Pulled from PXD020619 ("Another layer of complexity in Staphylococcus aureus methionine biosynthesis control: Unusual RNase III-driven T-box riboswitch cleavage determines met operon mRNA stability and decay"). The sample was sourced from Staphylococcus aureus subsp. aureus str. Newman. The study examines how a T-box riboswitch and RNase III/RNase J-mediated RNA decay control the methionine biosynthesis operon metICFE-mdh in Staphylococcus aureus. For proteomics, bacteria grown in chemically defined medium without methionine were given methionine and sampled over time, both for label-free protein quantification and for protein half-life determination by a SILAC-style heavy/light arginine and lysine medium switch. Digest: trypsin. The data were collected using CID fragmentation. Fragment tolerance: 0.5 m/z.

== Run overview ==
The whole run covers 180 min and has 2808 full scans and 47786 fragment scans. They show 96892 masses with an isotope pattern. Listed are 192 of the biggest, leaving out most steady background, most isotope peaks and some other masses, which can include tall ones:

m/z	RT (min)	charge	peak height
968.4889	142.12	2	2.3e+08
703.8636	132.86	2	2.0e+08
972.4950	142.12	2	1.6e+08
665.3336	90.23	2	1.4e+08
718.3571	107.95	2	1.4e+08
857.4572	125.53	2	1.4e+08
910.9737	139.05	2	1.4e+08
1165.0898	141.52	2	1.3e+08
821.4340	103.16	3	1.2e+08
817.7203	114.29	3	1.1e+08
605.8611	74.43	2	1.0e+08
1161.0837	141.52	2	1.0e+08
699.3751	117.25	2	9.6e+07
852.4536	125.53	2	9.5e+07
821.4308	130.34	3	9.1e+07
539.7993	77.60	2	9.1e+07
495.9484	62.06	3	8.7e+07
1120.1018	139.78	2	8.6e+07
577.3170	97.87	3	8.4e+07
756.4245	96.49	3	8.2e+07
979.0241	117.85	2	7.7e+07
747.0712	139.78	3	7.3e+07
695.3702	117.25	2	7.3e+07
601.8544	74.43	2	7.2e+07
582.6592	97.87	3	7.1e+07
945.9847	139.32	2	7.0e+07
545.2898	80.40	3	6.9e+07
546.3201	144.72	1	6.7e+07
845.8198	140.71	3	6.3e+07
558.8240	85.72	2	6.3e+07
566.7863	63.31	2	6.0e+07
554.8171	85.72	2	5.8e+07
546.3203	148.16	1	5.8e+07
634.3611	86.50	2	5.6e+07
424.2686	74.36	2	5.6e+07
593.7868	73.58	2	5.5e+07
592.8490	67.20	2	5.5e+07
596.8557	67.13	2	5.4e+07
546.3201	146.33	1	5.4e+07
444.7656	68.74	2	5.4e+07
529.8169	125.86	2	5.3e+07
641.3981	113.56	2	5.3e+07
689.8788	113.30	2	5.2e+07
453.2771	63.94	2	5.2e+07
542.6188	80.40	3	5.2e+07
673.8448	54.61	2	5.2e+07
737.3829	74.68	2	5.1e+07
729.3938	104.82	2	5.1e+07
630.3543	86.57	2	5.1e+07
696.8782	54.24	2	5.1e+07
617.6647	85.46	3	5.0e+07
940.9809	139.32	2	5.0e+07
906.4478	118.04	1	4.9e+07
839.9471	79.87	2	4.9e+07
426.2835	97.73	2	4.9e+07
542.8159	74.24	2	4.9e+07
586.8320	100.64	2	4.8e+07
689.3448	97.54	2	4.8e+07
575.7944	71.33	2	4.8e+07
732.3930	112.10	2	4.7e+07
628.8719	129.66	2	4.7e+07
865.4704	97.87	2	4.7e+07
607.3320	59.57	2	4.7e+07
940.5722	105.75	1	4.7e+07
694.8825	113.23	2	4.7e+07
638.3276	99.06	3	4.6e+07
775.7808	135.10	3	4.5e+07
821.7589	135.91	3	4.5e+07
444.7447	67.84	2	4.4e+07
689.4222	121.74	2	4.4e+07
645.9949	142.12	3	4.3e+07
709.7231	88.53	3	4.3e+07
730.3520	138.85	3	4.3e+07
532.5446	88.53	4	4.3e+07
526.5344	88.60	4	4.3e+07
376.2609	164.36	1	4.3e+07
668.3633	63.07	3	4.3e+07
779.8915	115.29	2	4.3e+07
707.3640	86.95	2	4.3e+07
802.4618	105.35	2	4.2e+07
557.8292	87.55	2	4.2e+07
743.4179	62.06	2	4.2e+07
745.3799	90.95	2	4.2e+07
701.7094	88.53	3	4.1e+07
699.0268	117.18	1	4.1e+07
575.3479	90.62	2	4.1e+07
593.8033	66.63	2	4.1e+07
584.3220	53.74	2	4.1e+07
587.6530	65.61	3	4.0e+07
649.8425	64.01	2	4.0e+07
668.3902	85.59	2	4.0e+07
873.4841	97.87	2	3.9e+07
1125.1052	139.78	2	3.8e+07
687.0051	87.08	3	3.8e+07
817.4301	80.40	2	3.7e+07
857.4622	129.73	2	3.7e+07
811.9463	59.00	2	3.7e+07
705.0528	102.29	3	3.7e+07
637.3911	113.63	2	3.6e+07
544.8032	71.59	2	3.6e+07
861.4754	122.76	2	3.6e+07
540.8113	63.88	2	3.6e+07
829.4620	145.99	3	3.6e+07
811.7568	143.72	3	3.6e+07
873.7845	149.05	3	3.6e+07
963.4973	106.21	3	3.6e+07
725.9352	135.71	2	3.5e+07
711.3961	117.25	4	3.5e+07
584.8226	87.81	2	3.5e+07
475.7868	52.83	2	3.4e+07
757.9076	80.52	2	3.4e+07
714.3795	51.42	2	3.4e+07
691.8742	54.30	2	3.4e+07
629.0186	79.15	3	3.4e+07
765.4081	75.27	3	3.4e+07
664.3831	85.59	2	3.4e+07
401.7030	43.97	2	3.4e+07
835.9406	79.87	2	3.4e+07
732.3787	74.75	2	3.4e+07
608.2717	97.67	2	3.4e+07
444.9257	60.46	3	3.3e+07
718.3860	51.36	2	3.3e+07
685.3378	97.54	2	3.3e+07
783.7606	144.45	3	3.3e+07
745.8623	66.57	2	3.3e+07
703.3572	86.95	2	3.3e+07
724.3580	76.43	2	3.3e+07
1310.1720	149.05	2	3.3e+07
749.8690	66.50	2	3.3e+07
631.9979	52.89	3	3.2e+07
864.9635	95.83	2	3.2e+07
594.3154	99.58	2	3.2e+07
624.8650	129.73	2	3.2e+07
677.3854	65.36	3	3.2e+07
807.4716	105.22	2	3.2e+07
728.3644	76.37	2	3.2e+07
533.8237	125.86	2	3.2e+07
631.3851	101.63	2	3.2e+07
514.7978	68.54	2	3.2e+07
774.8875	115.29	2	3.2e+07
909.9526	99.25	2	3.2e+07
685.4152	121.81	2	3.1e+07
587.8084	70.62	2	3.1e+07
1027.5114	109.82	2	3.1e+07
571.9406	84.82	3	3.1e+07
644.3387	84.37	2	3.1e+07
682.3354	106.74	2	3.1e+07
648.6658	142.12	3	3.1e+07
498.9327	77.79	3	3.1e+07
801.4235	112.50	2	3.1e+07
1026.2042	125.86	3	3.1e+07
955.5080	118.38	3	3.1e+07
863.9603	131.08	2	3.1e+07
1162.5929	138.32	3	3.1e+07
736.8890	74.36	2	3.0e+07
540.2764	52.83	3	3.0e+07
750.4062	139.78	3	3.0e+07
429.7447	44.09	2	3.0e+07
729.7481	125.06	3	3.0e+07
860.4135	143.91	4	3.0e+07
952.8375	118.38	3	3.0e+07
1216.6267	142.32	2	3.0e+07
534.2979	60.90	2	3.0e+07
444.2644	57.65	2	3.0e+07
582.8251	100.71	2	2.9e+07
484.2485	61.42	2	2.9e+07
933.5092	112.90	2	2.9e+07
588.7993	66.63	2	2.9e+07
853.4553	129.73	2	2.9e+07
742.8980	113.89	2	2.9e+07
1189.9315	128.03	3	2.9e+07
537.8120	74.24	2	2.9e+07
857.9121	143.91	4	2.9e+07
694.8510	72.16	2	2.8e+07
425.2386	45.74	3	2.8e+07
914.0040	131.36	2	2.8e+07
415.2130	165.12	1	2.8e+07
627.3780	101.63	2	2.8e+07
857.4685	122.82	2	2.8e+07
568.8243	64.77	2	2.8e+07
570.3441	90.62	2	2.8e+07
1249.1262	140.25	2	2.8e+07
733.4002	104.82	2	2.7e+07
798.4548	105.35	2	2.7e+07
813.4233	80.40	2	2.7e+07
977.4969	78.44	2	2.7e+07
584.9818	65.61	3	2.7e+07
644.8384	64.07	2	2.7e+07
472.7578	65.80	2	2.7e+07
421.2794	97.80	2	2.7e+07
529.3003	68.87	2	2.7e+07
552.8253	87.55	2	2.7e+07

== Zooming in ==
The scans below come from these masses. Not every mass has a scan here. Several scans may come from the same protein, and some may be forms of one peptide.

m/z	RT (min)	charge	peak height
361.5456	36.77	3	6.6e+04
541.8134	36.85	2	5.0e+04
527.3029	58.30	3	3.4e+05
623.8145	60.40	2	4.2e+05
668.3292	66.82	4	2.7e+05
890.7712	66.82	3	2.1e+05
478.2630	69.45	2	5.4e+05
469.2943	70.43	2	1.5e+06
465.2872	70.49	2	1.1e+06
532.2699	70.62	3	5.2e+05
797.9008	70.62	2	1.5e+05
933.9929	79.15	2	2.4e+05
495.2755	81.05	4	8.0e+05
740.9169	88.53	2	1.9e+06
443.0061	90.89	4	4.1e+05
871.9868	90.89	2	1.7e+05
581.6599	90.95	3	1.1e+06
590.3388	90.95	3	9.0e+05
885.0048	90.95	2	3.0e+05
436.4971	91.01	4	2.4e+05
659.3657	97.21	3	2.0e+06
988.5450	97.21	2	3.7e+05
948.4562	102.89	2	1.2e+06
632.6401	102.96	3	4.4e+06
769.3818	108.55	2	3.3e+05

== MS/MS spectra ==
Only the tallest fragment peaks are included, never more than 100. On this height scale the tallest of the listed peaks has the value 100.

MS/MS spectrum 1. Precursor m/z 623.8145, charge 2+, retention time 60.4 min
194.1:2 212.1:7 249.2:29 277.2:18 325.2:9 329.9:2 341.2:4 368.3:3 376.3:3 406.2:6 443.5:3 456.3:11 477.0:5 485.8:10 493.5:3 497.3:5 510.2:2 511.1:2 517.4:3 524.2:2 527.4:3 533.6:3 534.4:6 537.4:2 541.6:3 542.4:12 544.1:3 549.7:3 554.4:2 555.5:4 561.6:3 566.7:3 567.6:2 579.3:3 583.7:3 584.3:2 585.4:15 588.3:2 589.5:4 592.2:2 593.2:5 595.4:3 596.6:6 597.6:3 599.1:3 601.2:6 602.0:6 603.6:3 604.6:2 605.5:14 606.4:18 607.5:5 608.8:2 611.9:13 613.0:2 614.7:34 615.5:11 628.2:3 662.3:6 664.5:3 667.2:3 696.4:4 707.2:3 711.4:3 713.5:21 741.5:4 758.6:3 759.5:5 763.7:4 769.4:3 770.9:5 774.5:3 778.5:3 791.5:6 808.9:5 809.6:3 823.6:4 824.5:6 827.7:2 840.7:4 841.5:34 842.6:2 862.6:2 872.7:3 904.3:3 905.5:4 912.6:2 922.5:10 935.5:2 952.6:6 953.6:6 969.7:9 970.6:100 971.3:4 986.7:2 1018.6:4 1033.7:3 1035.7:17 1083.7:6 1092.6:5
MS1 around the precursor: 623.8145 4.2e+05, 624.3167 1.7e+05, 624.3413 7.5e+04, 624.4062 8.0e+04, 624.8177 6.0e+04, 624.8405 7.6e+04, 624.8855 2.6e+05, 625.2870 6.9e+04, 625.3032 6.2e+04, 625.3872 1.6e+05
Shortlist:
- YLEQQEMLGK[+8.0142] (confidence 99%)
Matched peaks: {"y8": 970.6, "parent-H2O^2": 614.7, "y7": 841.5, "a2": 249.2, "y6": 713.5, "b2": 277.2, "b8": 1035.7, "y5": 585.4, "y9^2": 542.4, "y4": 456.3, "y8^2": 485.8, "b7": 922.5, "y3": 325.2, "b3": 406.2, "y8-H2O": 952.6, "y9": 1083.7, "b6": 791.5, "b4": 534.4, "b5": 662.3, "b9": 1092.6, "y6-NH3": 696.4, "y7-H2O": 823.6, "b7-NH3": 905.5, "b8-NH3": 1018.6, "b4-NH3": 517.4, "y7 M+1": 842.6}

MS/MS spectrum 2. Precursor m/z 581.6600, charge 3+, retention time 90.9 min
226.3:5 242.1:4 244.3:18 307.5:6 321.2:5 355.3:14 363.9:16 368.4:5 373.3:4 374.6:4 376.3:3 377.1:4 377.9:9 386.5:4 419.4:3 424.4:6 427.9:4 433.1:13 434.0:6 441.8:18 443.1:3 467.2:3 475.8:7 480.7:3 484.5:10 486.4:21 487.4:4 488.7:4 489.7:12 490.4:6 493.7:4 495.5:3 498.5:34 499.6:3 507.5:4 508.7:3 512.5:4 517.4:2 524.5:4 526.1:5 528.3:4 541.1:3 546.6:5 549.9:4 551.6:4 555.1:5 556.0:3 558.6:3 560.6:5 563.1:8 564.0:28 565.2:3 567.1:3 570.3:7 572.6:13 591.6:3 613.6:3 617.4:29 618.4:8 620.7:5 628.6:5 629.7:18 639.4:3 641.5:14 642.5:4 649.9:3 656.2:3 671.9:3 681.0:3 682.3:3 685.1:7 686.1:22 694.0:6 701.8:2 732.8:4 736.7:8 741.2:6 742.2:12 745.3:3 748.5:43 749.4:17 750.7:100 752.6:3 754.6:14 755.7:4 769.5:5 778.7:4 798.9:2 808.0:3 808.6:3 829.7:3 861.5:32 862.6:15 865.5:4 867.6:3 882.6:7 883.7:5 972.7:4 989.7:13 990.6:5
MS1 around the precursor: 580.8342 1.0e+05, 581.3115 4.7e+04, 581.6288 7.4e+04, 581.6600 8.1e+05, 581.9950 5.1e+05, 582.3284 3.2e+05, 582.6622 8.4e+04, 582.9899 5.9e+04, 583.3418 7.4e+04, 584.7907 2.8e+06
Shortlist:
- KRNEILQLMMLEPK (confidence 99%)
Matched peaks: {"b12^2": 750.7, "y6": 748.5, "b8^2": 498.5, "y7": 861.5, "y5": 617.4, "b9^2": 564.0, "b11^2": 686.1, "y4": 486.4, "y2": 244.3, "b10^2": 629.7, "b7^2": 441.8, "y6 M+1": 749.4, "y7 M+1": 862.6, "b6": 754.6, "b5": 641.5, "y3-H2O": 355.3, "y8": 989.7, "b6^2": 377.9, "y5 M+1": 618.4, "b7": 882.6, "b7 M+1": 883.7, "y8 M+1": 990.6, "y3": 373.3, "y4 M+1": 487.4, "b4": 528.3, "b5 M+1": 642.5, "b6 M+1": 755.7}

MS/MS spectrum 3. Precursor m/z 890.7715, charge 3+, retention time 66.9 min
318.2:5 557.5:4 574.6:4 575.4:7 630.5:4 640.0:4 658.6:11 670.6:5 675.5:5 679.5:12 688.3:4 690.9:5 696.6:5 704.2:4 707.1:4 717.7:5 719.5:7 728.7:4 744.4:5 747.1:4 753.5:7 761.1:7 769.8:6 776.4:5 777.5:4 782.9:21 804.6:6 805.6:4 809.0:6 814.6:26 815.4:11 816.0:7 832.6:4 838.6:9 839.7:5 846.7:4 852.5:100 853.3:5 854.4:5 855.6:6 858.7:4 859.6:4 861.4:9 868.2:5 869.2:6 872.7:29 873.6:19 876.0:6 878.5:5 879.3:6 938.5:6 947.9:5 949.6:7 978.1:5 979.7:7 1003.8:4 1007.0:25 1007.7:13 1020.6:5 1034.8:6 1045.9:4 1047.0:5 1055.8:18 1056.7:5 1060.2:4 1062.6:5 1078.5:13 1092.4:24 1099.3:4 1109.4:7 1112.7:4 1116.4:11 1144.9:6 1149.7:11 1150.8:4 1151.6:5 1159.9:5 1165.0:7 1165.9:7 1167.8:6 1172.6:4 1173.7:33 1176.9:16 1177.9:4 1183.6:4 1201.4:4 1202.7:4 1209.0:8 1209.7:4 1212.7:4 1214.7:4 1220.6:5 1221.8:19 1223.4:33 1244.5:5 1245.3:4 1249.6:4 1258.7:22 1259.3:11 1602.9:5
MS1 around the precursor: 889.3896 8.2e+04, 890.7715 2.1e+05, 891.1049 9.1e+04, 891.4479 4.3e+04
Shortlist:
- DIPEEER[+10.0083]EQLHTDR[+10.0083]EDGIYVAK[+8.0142] (confidence 99%)
Matched peaks: {"y21^3": 852.5, "b19^2": 1173.7, "b20^2": 1223.4, "b16^2": 1007.0, "b18^2": 1092.4, "b21^2": 1258.7, "y20^2": 1221.8, "y6": 658.6, "b7-H2O": 861.4, "y16^2": 979.7, "b15^2": 949.6, "b7": 879.3, "b12^2": 744.4, "y10": 1183.6}

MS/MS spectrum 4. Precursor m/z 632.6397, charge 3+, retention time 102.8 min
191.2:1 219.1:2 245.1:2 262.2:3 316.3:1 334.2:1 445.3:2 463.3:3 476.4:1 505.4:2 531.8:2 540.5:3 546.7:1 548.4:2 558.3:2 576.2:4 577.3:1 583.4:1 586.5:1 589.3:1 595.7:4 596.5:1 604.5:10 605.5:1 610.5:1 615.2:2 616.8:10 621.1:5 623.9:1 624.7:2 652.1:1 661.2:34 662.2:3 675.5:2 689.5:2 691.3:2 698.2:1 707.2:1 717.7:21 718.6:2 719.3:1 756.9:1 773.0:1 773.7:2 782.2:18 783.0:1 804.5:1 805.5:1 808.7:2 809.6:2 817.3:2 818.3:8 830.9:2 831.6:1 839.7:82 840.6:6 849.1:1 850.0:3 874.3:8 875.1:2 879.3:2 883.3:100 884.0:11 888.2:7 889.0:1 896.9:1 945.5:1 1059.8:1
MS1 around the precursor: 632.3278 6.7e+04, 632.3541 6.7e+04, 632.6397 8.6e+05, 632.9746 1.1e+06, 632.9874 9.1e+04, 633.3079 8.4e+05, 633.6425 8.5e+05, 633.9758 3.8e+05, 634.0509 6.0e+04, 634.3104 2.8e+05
Shortlist:
- MSDEILQQFEAVKDDK (confidence 99%)
Matched peaks: {"y15^2": 883.3, "y14^2": 839.7, "y11^2": 661.2, "y12^2": 717.7, "y13^2": 782.2, "y5 or y10^2": 604.5, "y15-H2O^2 or y15-NH3^2": 874.3, "b14^2": 818.3, "b5": 576.2, "y2": 262.2, "y9^2": 540.5, "b4": 463.3, "b5-H2O": 558.3, "b7": 817.3, "b5 M+1": 577.3}

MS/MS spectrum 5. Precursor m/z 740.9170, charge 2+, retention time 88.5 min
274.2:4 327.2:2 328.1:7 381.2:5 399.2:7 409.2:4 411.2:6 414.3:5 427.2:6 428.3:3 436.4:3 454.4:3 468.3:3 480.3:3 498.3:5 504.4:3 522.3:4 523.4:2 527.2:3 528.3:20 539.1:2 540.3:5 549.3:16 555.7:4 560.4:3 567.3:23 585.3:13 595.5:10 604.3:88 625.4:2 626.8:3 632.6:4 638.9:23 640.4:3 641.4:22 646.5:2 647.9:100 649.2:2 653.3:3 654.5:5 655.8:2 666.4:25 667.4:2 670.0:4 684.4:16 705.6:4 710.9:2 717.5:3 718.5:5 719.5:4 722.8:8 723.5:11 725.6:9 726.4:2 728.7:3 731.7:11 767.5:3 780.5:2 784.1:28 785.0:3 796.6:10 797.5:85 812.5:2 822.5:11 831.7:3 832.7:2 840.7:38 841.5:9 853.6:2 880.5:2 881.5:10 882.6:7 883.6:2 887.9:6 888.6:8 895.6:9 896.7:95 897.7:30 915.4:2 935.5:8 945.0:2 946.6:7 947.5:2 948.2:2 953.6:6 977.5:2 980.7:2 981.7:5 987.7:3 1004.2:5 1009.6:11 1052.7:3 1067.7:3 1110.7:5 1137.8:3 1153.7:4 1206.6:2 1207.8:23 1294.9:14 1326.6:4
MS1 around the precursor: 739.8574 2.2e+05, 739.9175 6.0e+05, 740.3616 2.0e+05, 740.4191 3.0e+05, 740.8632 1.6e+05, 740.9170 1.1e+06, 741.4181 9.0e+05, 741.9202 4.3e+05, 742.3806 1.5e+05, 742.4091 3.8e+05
Shortlist:
- SVSPTIVGVINMQK[+8.0142] (confidence 99%)
Matched peaks: {"y12^2": 647.9, "y8": 896.7, "y11^2": 604.3, "y7": 797.5, "b9": 840.7, "y8 M+1": 897.7, "b7-H2O": 666.4, "y12-H2O^2": 638.9, "b6-H2O": 567.3, "y11": 1207.8, "y5": 641.4, "y4": 528.3, "b7": 684.4, "y12": 1294.9, "b6": 585.3, "parent-H2O^2": 731.7, "y9": 1009.6, "b9-H2O": 822.5, "b8-H2O or y6-NH3": 723.5, "y11-H2O^2": 595.5, "b9 M+1": 841.5, "b10-H2O": 935.5, "b10": 953.6, "y10": 1110.7, "y3": 414.3, "b3": 274.2, "b11": 1067.7, "b5-H2O": 454.4, "y7-NH3": 780.5, "b7-H2O M+1": 667.4, "a9": 812.5}

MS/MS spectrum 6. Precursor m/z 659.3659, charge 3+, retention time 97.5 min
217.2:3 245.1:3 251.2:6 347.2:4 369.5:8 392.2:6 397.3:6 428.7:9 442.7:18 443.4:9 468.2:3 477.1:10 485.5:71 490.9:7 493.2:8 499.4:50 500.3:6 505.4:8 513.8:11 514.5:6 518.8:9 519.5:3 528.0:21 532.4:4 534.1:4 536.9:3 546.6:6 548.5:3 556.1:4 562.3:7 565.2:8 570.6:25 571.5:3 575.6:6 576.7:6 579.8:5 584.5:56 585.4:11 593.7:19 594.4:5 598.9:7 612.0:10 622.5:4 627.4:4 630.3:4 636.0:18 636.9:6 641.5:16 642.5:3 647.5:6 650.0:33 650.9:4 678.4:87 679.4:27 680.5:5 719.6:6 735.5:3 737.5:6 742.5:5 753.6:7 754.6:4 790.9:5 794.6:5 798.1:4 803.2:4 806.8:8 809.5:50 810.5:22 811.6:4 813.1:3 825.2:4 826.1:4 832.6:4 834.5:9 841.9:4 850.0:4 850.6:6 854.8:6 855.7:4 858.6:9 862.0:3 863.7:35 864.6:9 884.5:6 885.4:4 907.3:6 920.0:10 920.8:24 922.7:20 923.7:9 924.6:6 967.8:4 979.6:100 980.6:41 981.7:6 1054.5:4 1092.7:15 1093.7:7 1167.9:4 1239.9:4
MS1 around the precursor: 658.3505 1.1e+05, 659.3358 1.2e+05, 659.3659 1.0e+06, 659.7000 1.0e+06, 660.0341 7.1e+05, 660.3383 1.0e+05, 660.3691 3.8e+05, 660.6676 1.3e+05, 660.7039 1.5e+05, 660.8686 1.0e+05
Shortlist:
- HLNKPFFIGIMPIASYK (confidence 99%)
Matched peaks: {"y9": 979.6, "y6": 678.4, "b10^2": 584.5, "y7": 809.5, "b8^2": 499.4, "y9 M+1": 980.6, "y15^2": 863.7, "b11^2": 650.0, "y6 M+1": 679.4, "y7 M+1": 810.5, "b9^2": 528.0, "y8": 922.7, "b7^2": 442.7, "y10": 1092.7, "y16^2": 920.0, "b9-H2O^2": 518.8, "y8 M+1": 923.7, "b6^2": 369.5, "b4": 493.2, "y10 M+1": 1093.7, "b2": 251.2, "b6": 737.5, "b7": 884.5, "y3": 397.3, "y13^2": 742.5, "b10": 1167.9, "b7 M+1": 885.4, "b3-H2O": 347.2, "y4": 468.2}

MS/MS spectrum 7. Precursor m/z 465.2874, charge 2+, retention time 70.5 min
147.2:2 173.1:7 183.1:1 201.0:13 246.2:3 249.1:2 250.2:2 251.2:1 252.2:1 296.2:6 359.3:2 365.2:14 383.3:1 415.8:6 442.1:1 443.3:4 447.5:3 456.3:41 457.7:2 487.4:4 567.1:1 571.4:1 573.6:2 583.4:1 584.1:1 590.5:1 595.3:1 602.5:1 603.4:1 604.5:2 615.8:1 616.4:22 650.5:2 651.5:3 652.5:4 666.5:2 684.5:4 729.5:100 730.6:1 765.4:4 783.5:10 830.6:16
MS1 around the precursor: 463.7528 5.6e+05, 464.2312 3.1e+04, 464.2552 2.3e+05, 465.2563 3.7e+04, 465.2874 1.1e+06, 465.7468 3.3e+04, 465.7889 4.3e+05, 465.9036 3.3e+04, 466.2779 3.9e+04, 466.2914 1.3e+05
Shortlist:
- VTIEQLVK (confidence 99%)
Matched peaks: {"y6": 729.5, "parent-H2O^2": 456.3, "y5": 616.4, "y7": 830.6, "y6^2": 365.2, "b2": 201.0, "b7": 783.5, "a2": 173.1, "b3-H2O": 296.2, "y7^2": 415.8, "b7-H2O": 765.4, "b6": 684.5, "y4": 487.4, "b4": 443.3, "y2": 246.2, "y1": 147.2, "b5": 571.4, "y6 M+1": 730.6}

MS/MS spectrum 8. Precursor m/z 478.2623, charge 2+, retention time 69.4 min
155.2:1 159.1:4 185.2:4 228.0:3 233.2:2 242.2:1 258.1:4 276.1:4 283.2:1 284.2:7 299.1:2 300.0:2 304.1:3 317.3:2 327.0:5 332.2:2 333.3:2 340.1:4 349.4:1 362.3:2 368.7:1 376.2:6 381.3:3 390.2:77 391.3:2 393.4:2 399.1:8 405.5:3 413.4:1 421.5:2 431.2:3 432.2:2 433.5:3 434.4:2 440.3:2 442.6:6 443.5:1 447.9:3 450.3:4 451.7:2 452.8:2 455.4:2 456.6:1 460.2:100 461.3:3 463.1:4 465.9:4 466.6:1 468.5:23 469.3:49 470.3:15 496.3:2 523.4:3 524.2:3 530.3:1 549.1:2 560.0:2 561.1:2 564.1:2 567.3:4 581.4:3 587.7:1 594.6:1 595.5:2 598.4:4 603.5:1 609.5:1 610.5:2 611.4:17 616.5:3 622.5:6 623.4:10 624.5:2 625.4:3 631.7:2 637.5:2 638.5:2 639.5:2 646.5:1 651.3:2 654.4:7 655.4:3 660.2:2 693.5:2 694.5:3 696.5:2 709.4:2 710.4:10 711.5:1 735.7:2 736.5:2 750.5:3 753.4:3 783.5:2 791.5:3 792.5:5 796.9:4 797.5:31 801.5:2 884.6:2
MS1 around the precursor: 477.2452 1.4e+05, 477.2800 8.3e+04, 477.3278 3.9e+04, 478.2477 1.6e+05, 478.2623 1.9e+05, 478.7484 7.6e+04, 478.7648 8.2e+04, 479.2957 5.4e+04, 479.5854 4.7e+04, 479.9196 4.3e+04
Shortlist:
- ASSVDDLLK[+8.0142] (confidence 99%)
Matched peaks: {"b5": 460.2, "y7-H2O^2": 390.2, "parent-H2O^2": 469.3, "y7": 797.5, "y5": 611.4, "y6": 710.4, "y7^2": 399.1, "b2": 159.1, "b5 M+1": 461.3, "y3": 381.3, "b3-H2O": 228.0, "y6-NH3": 693.5, "y6 M+1": 711.5}

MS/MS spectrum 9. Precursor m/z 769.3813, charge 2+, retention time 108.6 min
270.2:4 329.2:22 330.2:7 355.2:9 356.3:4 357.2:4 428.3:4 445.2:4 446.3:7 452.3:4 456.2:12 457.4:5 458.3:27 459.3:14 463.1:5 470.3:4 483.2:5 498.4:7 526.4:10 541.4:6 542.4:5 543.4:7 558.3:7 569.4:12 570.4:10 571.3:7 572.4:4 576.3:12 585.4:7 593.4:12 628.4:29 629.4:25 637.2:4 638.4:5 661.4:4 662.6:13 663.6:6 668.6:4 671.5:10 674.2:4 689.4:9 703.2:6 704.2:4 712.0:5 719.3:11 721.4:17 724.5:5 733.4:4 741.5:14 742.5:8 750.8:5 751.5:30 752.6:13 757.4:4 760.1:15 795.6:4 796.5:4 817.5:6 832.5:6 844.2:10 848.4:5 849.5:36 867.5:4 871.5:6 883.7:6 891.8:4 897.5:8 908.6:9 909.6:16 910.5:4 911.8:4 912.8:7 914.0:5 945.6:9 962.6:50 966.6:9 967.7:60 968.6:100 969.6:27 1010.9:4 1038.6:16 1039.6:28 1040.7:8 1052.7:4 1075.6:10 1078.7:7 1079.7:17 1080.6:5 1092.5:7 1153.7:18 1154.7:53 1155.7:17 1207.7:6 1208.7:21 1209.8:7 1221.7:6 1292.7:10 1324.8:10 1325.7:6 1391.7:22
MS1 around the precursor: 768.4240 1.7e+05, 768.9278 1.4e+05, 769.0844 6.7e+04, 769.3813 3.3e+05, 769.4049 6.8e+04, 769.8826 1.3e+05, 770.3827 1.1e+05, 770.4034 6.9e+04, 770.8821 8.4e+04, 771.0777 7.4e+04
Against scan 4, this peptide measures about 358.15 Da lighter. Recurring here: scan 4's b4, b5 and b7.
Shortlist:
- MSDEILQQFEAVK (confidence 99%)
Matched peaks: {"y8": 962.6, "y7": 849.5, "b12": 1391.7, "y6": 721.4, "b5": 576.3, "y5": 593.4, "y9": 1075.6, "b11": 1292.7, "b8": 945.6, "b6": 689.4, "y4": 446.3, "b9": 1092.5, "b5-H2O": 558.3, "y7-NH3": 832.5, "b7": 817.5, "b10": 1221.7, "b4": 463.1, "a6": 661.4, "b4-H2O": 445.2, "y4-H2O": 428.3}

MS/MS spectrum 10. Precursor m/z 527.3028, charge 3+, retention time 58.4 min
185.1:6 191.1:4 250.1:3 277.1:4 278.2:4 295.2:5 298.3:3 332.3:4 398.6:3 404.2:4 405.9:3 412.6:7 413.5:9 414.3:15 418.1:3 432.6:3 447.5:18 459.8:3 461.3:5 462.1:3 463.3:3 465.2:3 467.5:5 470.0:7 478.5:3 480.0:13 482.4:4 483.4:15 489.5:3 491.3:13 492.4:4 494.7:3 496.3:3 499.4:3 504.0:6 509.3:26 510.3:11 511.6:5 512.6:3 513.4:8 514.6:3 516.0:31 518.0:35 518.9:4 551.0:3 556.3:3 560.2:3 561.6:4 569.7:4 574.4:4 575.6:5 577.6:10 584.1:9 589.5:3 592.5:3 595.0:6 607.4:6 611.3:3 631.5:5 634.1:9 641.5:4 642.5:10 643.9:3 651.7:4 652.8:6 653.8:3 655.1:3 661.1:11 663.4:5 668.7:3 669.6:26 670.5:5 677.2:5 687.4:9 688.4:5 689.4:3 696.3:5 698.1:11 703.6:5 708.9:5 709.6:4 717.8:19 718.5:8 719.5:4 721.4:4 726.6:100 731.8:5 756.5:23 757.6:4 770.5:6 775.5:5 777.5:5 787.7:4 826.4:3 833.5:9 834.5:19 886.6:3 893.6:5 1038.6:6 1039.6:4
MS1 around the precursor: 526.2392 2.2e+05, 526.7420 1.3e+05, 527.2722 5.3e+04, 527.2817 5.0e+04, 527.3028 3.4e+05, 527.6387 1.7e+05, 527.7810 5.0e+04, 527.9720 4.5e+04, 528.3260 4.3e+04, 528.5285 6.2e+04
Shortlist:
- KNALFLHNEVPGIK (confidence 99%)
Matched peaks: {"y13^2": 726.6, "y12^2 or b6-H2O": 669.6, "y7": 756.5, "b13^2 or y13-H2O^2": 717.8, "y8^2": 447.5, "y4": 414.3, "b12^2": 661.1, "y10^2": 577.6, "y6": 642.5, "b6": 687.4, "y11^2": 634.1, "b10^2": 584.1, "y5": 513.4, "b6 M+1": 688.4, "y8": 893.6, "b5": 574.4, "y7 M+1": 757.6}

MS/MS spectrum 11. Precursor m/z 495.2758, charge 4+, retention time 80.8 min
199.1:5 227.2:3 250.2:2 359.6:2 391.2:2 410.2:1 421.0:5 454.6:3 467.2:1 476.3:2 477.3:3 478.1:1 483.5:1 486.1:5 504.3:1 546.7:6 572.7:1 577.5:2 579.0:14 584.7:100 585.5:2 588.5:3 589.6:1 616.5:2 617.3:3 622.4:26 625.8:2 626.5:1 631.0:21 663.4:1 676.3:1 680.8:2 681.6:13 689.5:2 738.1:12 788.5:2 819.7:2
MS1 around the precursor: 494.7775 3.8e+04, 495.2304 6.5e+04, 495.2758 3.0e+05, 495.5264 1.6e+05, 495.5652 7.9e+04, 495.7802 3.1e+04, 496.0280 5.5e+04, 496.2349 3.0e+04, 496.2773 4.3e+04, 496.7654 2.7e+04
Shortlist:
- LLNYITPDK[+8.0142]VHVMYAGK[+8.0142] (confidence 99%)
Matched peaks: {"y15^3": 584.7, "y11^2": 631.0, "y15-H2O^3 or y15-NH3^3": 579.0, "y12^2": 681.6, "y13^2": 738.1, "y14^3": 546.7, "a2": 199.1, "y11^3": 421.0, "y12^3": 454.6, "b2": 227.2, "b5": 617.3, "a4": 476.3}

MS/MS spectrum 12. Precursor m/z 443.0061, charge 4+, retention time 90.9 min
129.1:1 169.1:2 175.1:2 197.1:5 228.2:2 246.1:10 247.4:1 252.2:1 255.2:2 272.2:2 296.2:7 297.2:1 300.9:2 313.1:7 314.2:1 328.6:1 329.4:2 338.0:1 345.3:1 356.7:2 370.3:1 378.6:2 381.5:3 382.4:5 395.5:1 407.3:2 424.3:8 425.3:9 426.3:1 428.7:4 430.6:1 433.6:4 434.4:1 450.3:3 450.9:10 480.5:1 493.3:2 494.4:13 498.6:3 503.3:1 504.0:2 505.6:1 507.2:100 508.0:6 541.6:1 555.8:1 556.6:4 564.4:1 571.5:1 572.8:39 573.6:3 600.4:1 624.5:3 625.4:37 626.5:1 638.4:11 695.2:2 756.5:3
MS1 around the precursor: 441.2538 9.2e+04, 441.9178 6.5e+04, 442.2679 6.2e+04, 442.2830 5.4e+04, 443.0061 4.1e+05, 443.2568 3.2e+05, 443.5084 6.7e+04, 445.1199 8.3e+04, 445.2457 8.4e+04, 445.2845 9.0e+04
Shortlist:
- K[+8.0142]R[+10.0083]NEILQLMMLEPK[+8.0142] (confidence 99%)
Matched peaks: {"b8^2": 507.2, "b9^2": 572.8, "y5": 625.4, "y4": 494.4, "b10^2": 638.4, "b7^2": 450.9, "y3": 381.5, "y6": 756.5, "y5 M+1": 626.5}

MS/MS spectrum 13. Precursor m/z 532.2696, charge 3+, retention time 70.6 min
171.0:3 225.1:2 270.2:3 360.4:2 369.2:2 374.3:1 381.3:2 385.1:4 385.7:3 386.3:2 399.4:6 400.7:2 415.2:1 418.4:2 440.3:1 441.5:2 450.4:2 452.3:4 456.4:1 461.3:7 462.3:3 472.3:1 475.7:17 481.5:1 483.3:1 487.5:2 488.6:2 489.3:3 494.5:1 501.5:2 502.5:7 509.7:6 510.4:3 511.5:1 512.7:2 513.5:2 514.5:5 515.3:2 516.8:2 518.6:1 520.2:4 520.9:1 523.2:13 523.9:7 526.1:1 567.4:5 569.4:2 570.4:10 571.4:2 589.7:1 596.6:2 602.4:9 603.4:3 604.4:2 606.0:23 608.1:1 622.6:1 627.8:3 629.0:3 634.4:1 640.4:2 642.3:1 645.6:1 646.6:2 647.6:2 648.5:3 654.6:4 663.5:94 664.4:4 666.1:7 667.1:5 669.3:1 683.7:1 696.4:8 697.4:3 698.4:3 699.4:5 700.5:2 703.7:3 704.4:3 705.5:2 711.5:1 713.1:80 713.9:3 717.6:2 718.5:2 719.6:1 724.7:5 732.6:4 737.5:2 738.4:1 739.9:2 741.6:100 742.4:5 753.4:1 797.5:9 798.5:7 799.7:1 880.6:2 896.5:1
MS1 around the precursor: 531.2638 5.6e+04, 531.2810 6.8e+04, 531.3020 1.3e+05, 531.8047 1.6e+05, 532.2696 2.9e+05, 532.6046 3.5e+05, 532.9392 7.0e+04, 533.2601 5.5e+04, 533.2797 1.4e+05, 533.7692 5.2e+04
Shortlist:
- LGVDADKVTEDASFK (confidence 99%)
Matched peaks: {"y14^2": 741.6, "y12^2": 663.5, "y13^2": 713.1, "y11^2": 606.0, "y13^3": 475.7, "y10^2": 570.4, "y7": 797.5, "y6": 696.4, "y7^2": 399.4, "b7": 699.4, "y5": 567.4, "y4": 452.3, "b3": 270.2, "y6 M+1": 697.4, "b7 M+1": 700.5}

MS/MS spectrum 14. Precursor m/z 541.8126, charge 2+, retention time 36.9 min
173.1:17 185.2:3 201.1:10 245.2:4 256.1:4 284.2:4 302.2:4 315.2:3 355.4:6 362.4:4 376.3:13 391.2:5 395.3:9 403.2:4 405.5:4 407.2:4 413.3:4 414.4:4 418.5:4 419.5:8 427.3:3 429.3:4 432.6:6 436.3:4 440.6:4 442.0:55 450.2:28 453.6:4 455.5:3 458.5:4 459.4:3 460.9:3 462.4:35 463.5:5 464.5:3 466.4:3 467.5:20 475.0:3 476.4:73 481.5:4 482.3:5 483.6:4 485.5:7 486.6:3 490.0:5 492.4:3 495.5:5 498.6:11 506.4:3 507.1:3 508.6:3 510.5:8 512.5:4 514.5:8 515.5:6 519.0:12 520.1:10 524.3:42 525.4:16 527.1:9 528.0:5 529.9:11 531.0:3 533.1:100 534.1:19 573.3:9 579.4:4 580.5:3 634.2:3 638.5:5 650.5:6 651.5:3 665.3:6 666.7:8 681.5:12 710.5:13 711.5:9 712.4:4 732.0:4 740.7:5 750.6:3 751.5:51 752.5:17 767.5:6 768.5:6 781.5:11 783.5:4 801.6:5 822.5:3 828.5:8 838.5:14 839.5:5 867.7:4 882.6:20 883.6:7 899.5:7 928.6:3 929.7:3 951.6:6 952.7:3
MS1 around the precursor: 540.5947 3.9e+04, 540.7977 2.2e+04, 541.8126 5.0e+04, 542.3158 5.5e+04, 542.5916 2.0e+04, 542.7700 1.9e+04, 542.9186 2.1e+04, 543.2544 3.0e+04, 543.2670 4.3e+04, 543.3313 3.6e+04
Shortlist:
- SITAHKEAIL (confidence 99%)
Matched peaks: {"parent-H2O^2": 533.1, "b9^2": 476.4, "y8^2": 442.0, "y8": 882.6, "a2": 173.1, "b8": 838.5, "y6": 710.5, "y9^2": 498.6, "y7": 781.5, "b2": 201.1, "y5": 573.3, "y8 M+1": 883.6, "b7": 767.5, "b9": 951.6, "b6": 638.5, "b8 M+1": 839.5, "b3": 302.2, "y2": 245.2, "b3-H2O": 284.2, "y4-H2O": 427.3, "b9 M+1": 952.7}

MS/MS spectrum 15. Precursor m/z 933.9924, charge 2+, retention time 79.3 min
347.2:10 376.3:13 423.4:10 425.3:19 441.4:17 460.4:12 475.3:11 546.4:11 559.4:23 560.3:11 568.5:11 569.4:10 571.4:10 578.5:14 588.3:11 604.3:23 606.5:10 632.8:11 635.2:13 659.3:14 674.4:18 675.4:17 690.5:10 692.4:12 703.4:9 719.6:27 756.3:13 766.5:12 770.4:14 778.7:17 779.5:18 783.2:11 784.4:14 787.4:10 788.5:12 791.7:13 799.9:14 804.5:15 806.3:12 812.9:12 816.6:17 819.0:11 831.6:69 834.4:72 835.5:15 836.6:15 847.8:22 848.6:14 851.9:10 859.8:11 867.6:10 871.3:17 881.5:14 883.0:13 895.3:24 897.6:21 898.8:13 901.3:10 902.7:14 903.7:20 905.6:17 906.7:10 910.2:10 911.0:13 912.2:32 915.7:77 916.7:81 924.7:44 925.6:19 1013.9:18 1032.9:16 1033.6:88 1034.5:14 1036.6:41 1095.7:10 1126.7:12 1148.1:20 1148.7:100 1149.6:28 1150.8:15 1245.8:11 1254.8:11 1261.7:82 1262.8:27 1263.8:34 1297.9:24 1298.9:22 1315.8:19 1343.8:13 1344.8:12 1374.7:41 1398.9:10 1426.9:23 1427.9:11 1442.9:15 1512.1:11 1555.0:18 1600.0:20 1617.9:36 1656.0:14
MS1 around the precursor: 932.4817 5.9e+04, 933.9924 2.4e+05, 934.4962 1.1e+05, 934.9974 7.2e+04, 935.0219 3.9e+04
Shortlist:
- K[+8.0142]INELLDSDNLYQSAK[+8.0142] (confidence 99%)
Matched peaks: {"y10": 1148.7, "y9": 1033.6, "y11": 1261.7, "b7": 834.4, "y7": 831.6, "parent-H2O^2": 924.7, "b9": 1036.6, "y12": 1374.7, "y14": 1617.9, "b11": 1263.8, "y10 M+1": 1149.6, "y11 M+1": 1262.8, "b6": 719.6, "y5": 604.3, "b12": 1426.9, "b8-H2O": 903.7, "b13": 1555.0, "y4": 441.4, "b7-H2O": 816.6, "b7 M+1": 835.5, "y9 M+1": 1034.5, "a5": 578.5, "b12 M+1": 1427.9, "b4-H2O": 475.3, "b11-H2O": 1245.8, "b5-H2O": 588.3, "y4-H2O": 423.4, "b3-NH3": 347.2, "b5": 606.5}

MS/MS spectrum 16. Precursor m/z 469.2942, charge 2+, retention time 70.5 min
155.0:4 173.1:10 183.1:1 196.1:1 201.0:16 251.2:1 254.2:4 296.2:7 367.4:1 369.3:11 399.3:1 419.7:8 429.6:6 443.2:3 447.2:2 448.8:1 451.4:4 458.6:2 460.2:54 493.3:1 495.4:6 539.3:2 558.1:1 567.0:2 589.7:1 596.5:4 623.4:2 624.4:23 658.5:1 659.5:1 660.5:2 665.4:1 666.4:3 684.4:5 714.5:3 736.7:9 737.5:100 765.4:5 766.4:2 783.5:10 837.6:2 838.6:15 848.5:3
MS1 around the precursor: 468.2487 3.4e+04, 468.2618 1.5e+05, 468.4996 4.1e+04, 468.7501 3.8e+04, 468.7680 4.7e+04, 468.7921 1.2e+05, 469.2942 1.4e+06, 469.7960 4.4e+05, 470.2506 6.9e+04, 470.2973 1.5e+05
Relative to scan 7, this peptide measures about 8.01 Da heavier. Shared peaks include scan 7's b2, b4, b6 and b7. Shifted by that mass: that scan's y1 to 155.0, y2 to 254.2, y4 to 495.4, y5 to 624.4, y6 to 737.5.
Shortlist:
- VTIEQLVK[+8.0142] (confidence 99%)
Matched peaks: {"y6": 737.5, "parent-H2O^2": 460.2, "y5": 624.4, "b2": 201.0, "y7": 838.6, "y6^2": 369.3, "a2": 173.1, "b7": 783.5, "y7^2": 419.7, "b3-H2O": 296.2, "y4": 495.4, "b7-H2O": 765.4, "b6": 684.4, "y1": 155.0, "y2": 254.2, "b4": 443.2, "b6-H2O": 666.4}

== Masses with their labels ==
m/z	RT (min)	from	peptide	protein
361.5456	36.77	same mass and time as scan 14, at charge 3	SITAHKEAIL	metH
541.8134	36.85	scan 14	SITAHKEAIL	metH
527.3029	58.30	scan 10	KNALFLHNEVPGIK	metH
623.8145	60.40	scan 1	YLEQQEMLGK[+8.0142]	Iron compound ABC transporter, iron compound-binding protein (A0A0H3KA04)
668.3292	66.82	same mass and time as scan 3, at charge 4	DIPEEER[+10.0083]EQLHTDR[+10.0083]EDGIYVAK[+8.0142]	Serine protease HtrA-like (A0A0H3K902)
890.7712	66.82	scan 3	DIPEEER[+10.0083]EQLHTDR[+10.0083]EDGIYVAK[+8.0142]	Serine protease HtrA-like (A0A0H3K902)
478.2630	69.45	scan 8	ASSVDDLLK[+8.0142]	Serine protease HtrA-like (A0A0H3K902)
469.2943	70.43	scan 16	VTIEQLVK[+8.0142]	Serine protease HtrA-like (A0A0H3K902)
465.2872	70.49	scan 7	VTIEQLVK	Serine protease HtrA-like (A0A0H3K902)
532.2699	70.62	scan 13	LGVDADKVTEDASFK	acpP
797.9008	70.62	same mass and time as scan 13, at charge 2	LGVDADKVTEDASFK	acpP
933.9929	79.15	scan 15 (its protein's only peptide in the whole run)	K[+8.0142]INELLDSDNLYQSAK[+8.0142]	Uncharacterized protein (A0A0H3KA32) (rests on one peptide)
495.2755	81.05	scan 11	LLNYITPDK[+8.0142]VHVMYAGK[+8.0142]	sufC
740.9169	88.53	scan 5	SVSPTIVGVINMQK[+8.0142]	Serine protease HtrA-like (A0A0H3K902)
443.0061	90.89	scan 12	K[+8.0142]R[+10.0083]NEILQLMMLEPK[+8.0142]	sufC
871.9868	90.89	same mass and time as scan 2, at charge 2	KRNEILQLMMLEPK	sufC
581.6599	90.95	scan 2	KRNEILQLMMLEPK	sufC
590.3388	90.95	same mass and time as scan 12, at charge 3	K[+8.0142]R[+10.0083]NEILQLMMLEPK[+8.0142]	sufC
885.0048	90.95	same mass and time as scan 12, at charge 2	K[+8.0142]R[+10.0083]NEILQLMMLEPK[+8.0142]	sufC
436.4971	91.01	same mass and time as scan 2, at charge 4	KRNEILQLMMLEPK	sufC
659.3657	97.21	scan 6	HLNKPFFIGIMPIASYK	metH
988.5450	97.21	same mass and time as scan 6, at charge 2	HLNKPFFIGIMPIASYK	metH
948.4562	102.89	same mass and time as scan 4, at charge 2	MSDEILQQFEAVKDDK	metH
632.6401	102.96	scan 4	MSDEILQQFEAVKDDK	metH
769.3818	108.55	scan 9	MSDEILQQFEAVK	metH

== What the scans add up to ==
- Scans 2, 11 and 12: 2 peptides of FeS assembly ATPase SufC (sufC, A0A0H3K7Q2). These scans cover residues 153-166 and 208-224 of its 253 residues.
- Scans 3, 5, 7, 8 and 16: 4 peptides of Serine protease HtrA-like (NWMN_1621, A0A0H3K902). These scans cover residues 91-113, 293-300 and 318-339 of its 424 residues.
- Scans 4, 6, 9, 10 and 14: 5 peptides of 5-methyltetrahydrofolate-homocysteine methyltransferase (metH, A0A0H3KAS5). These scans cover residues 513-558 and 604-613 of its 613 residues.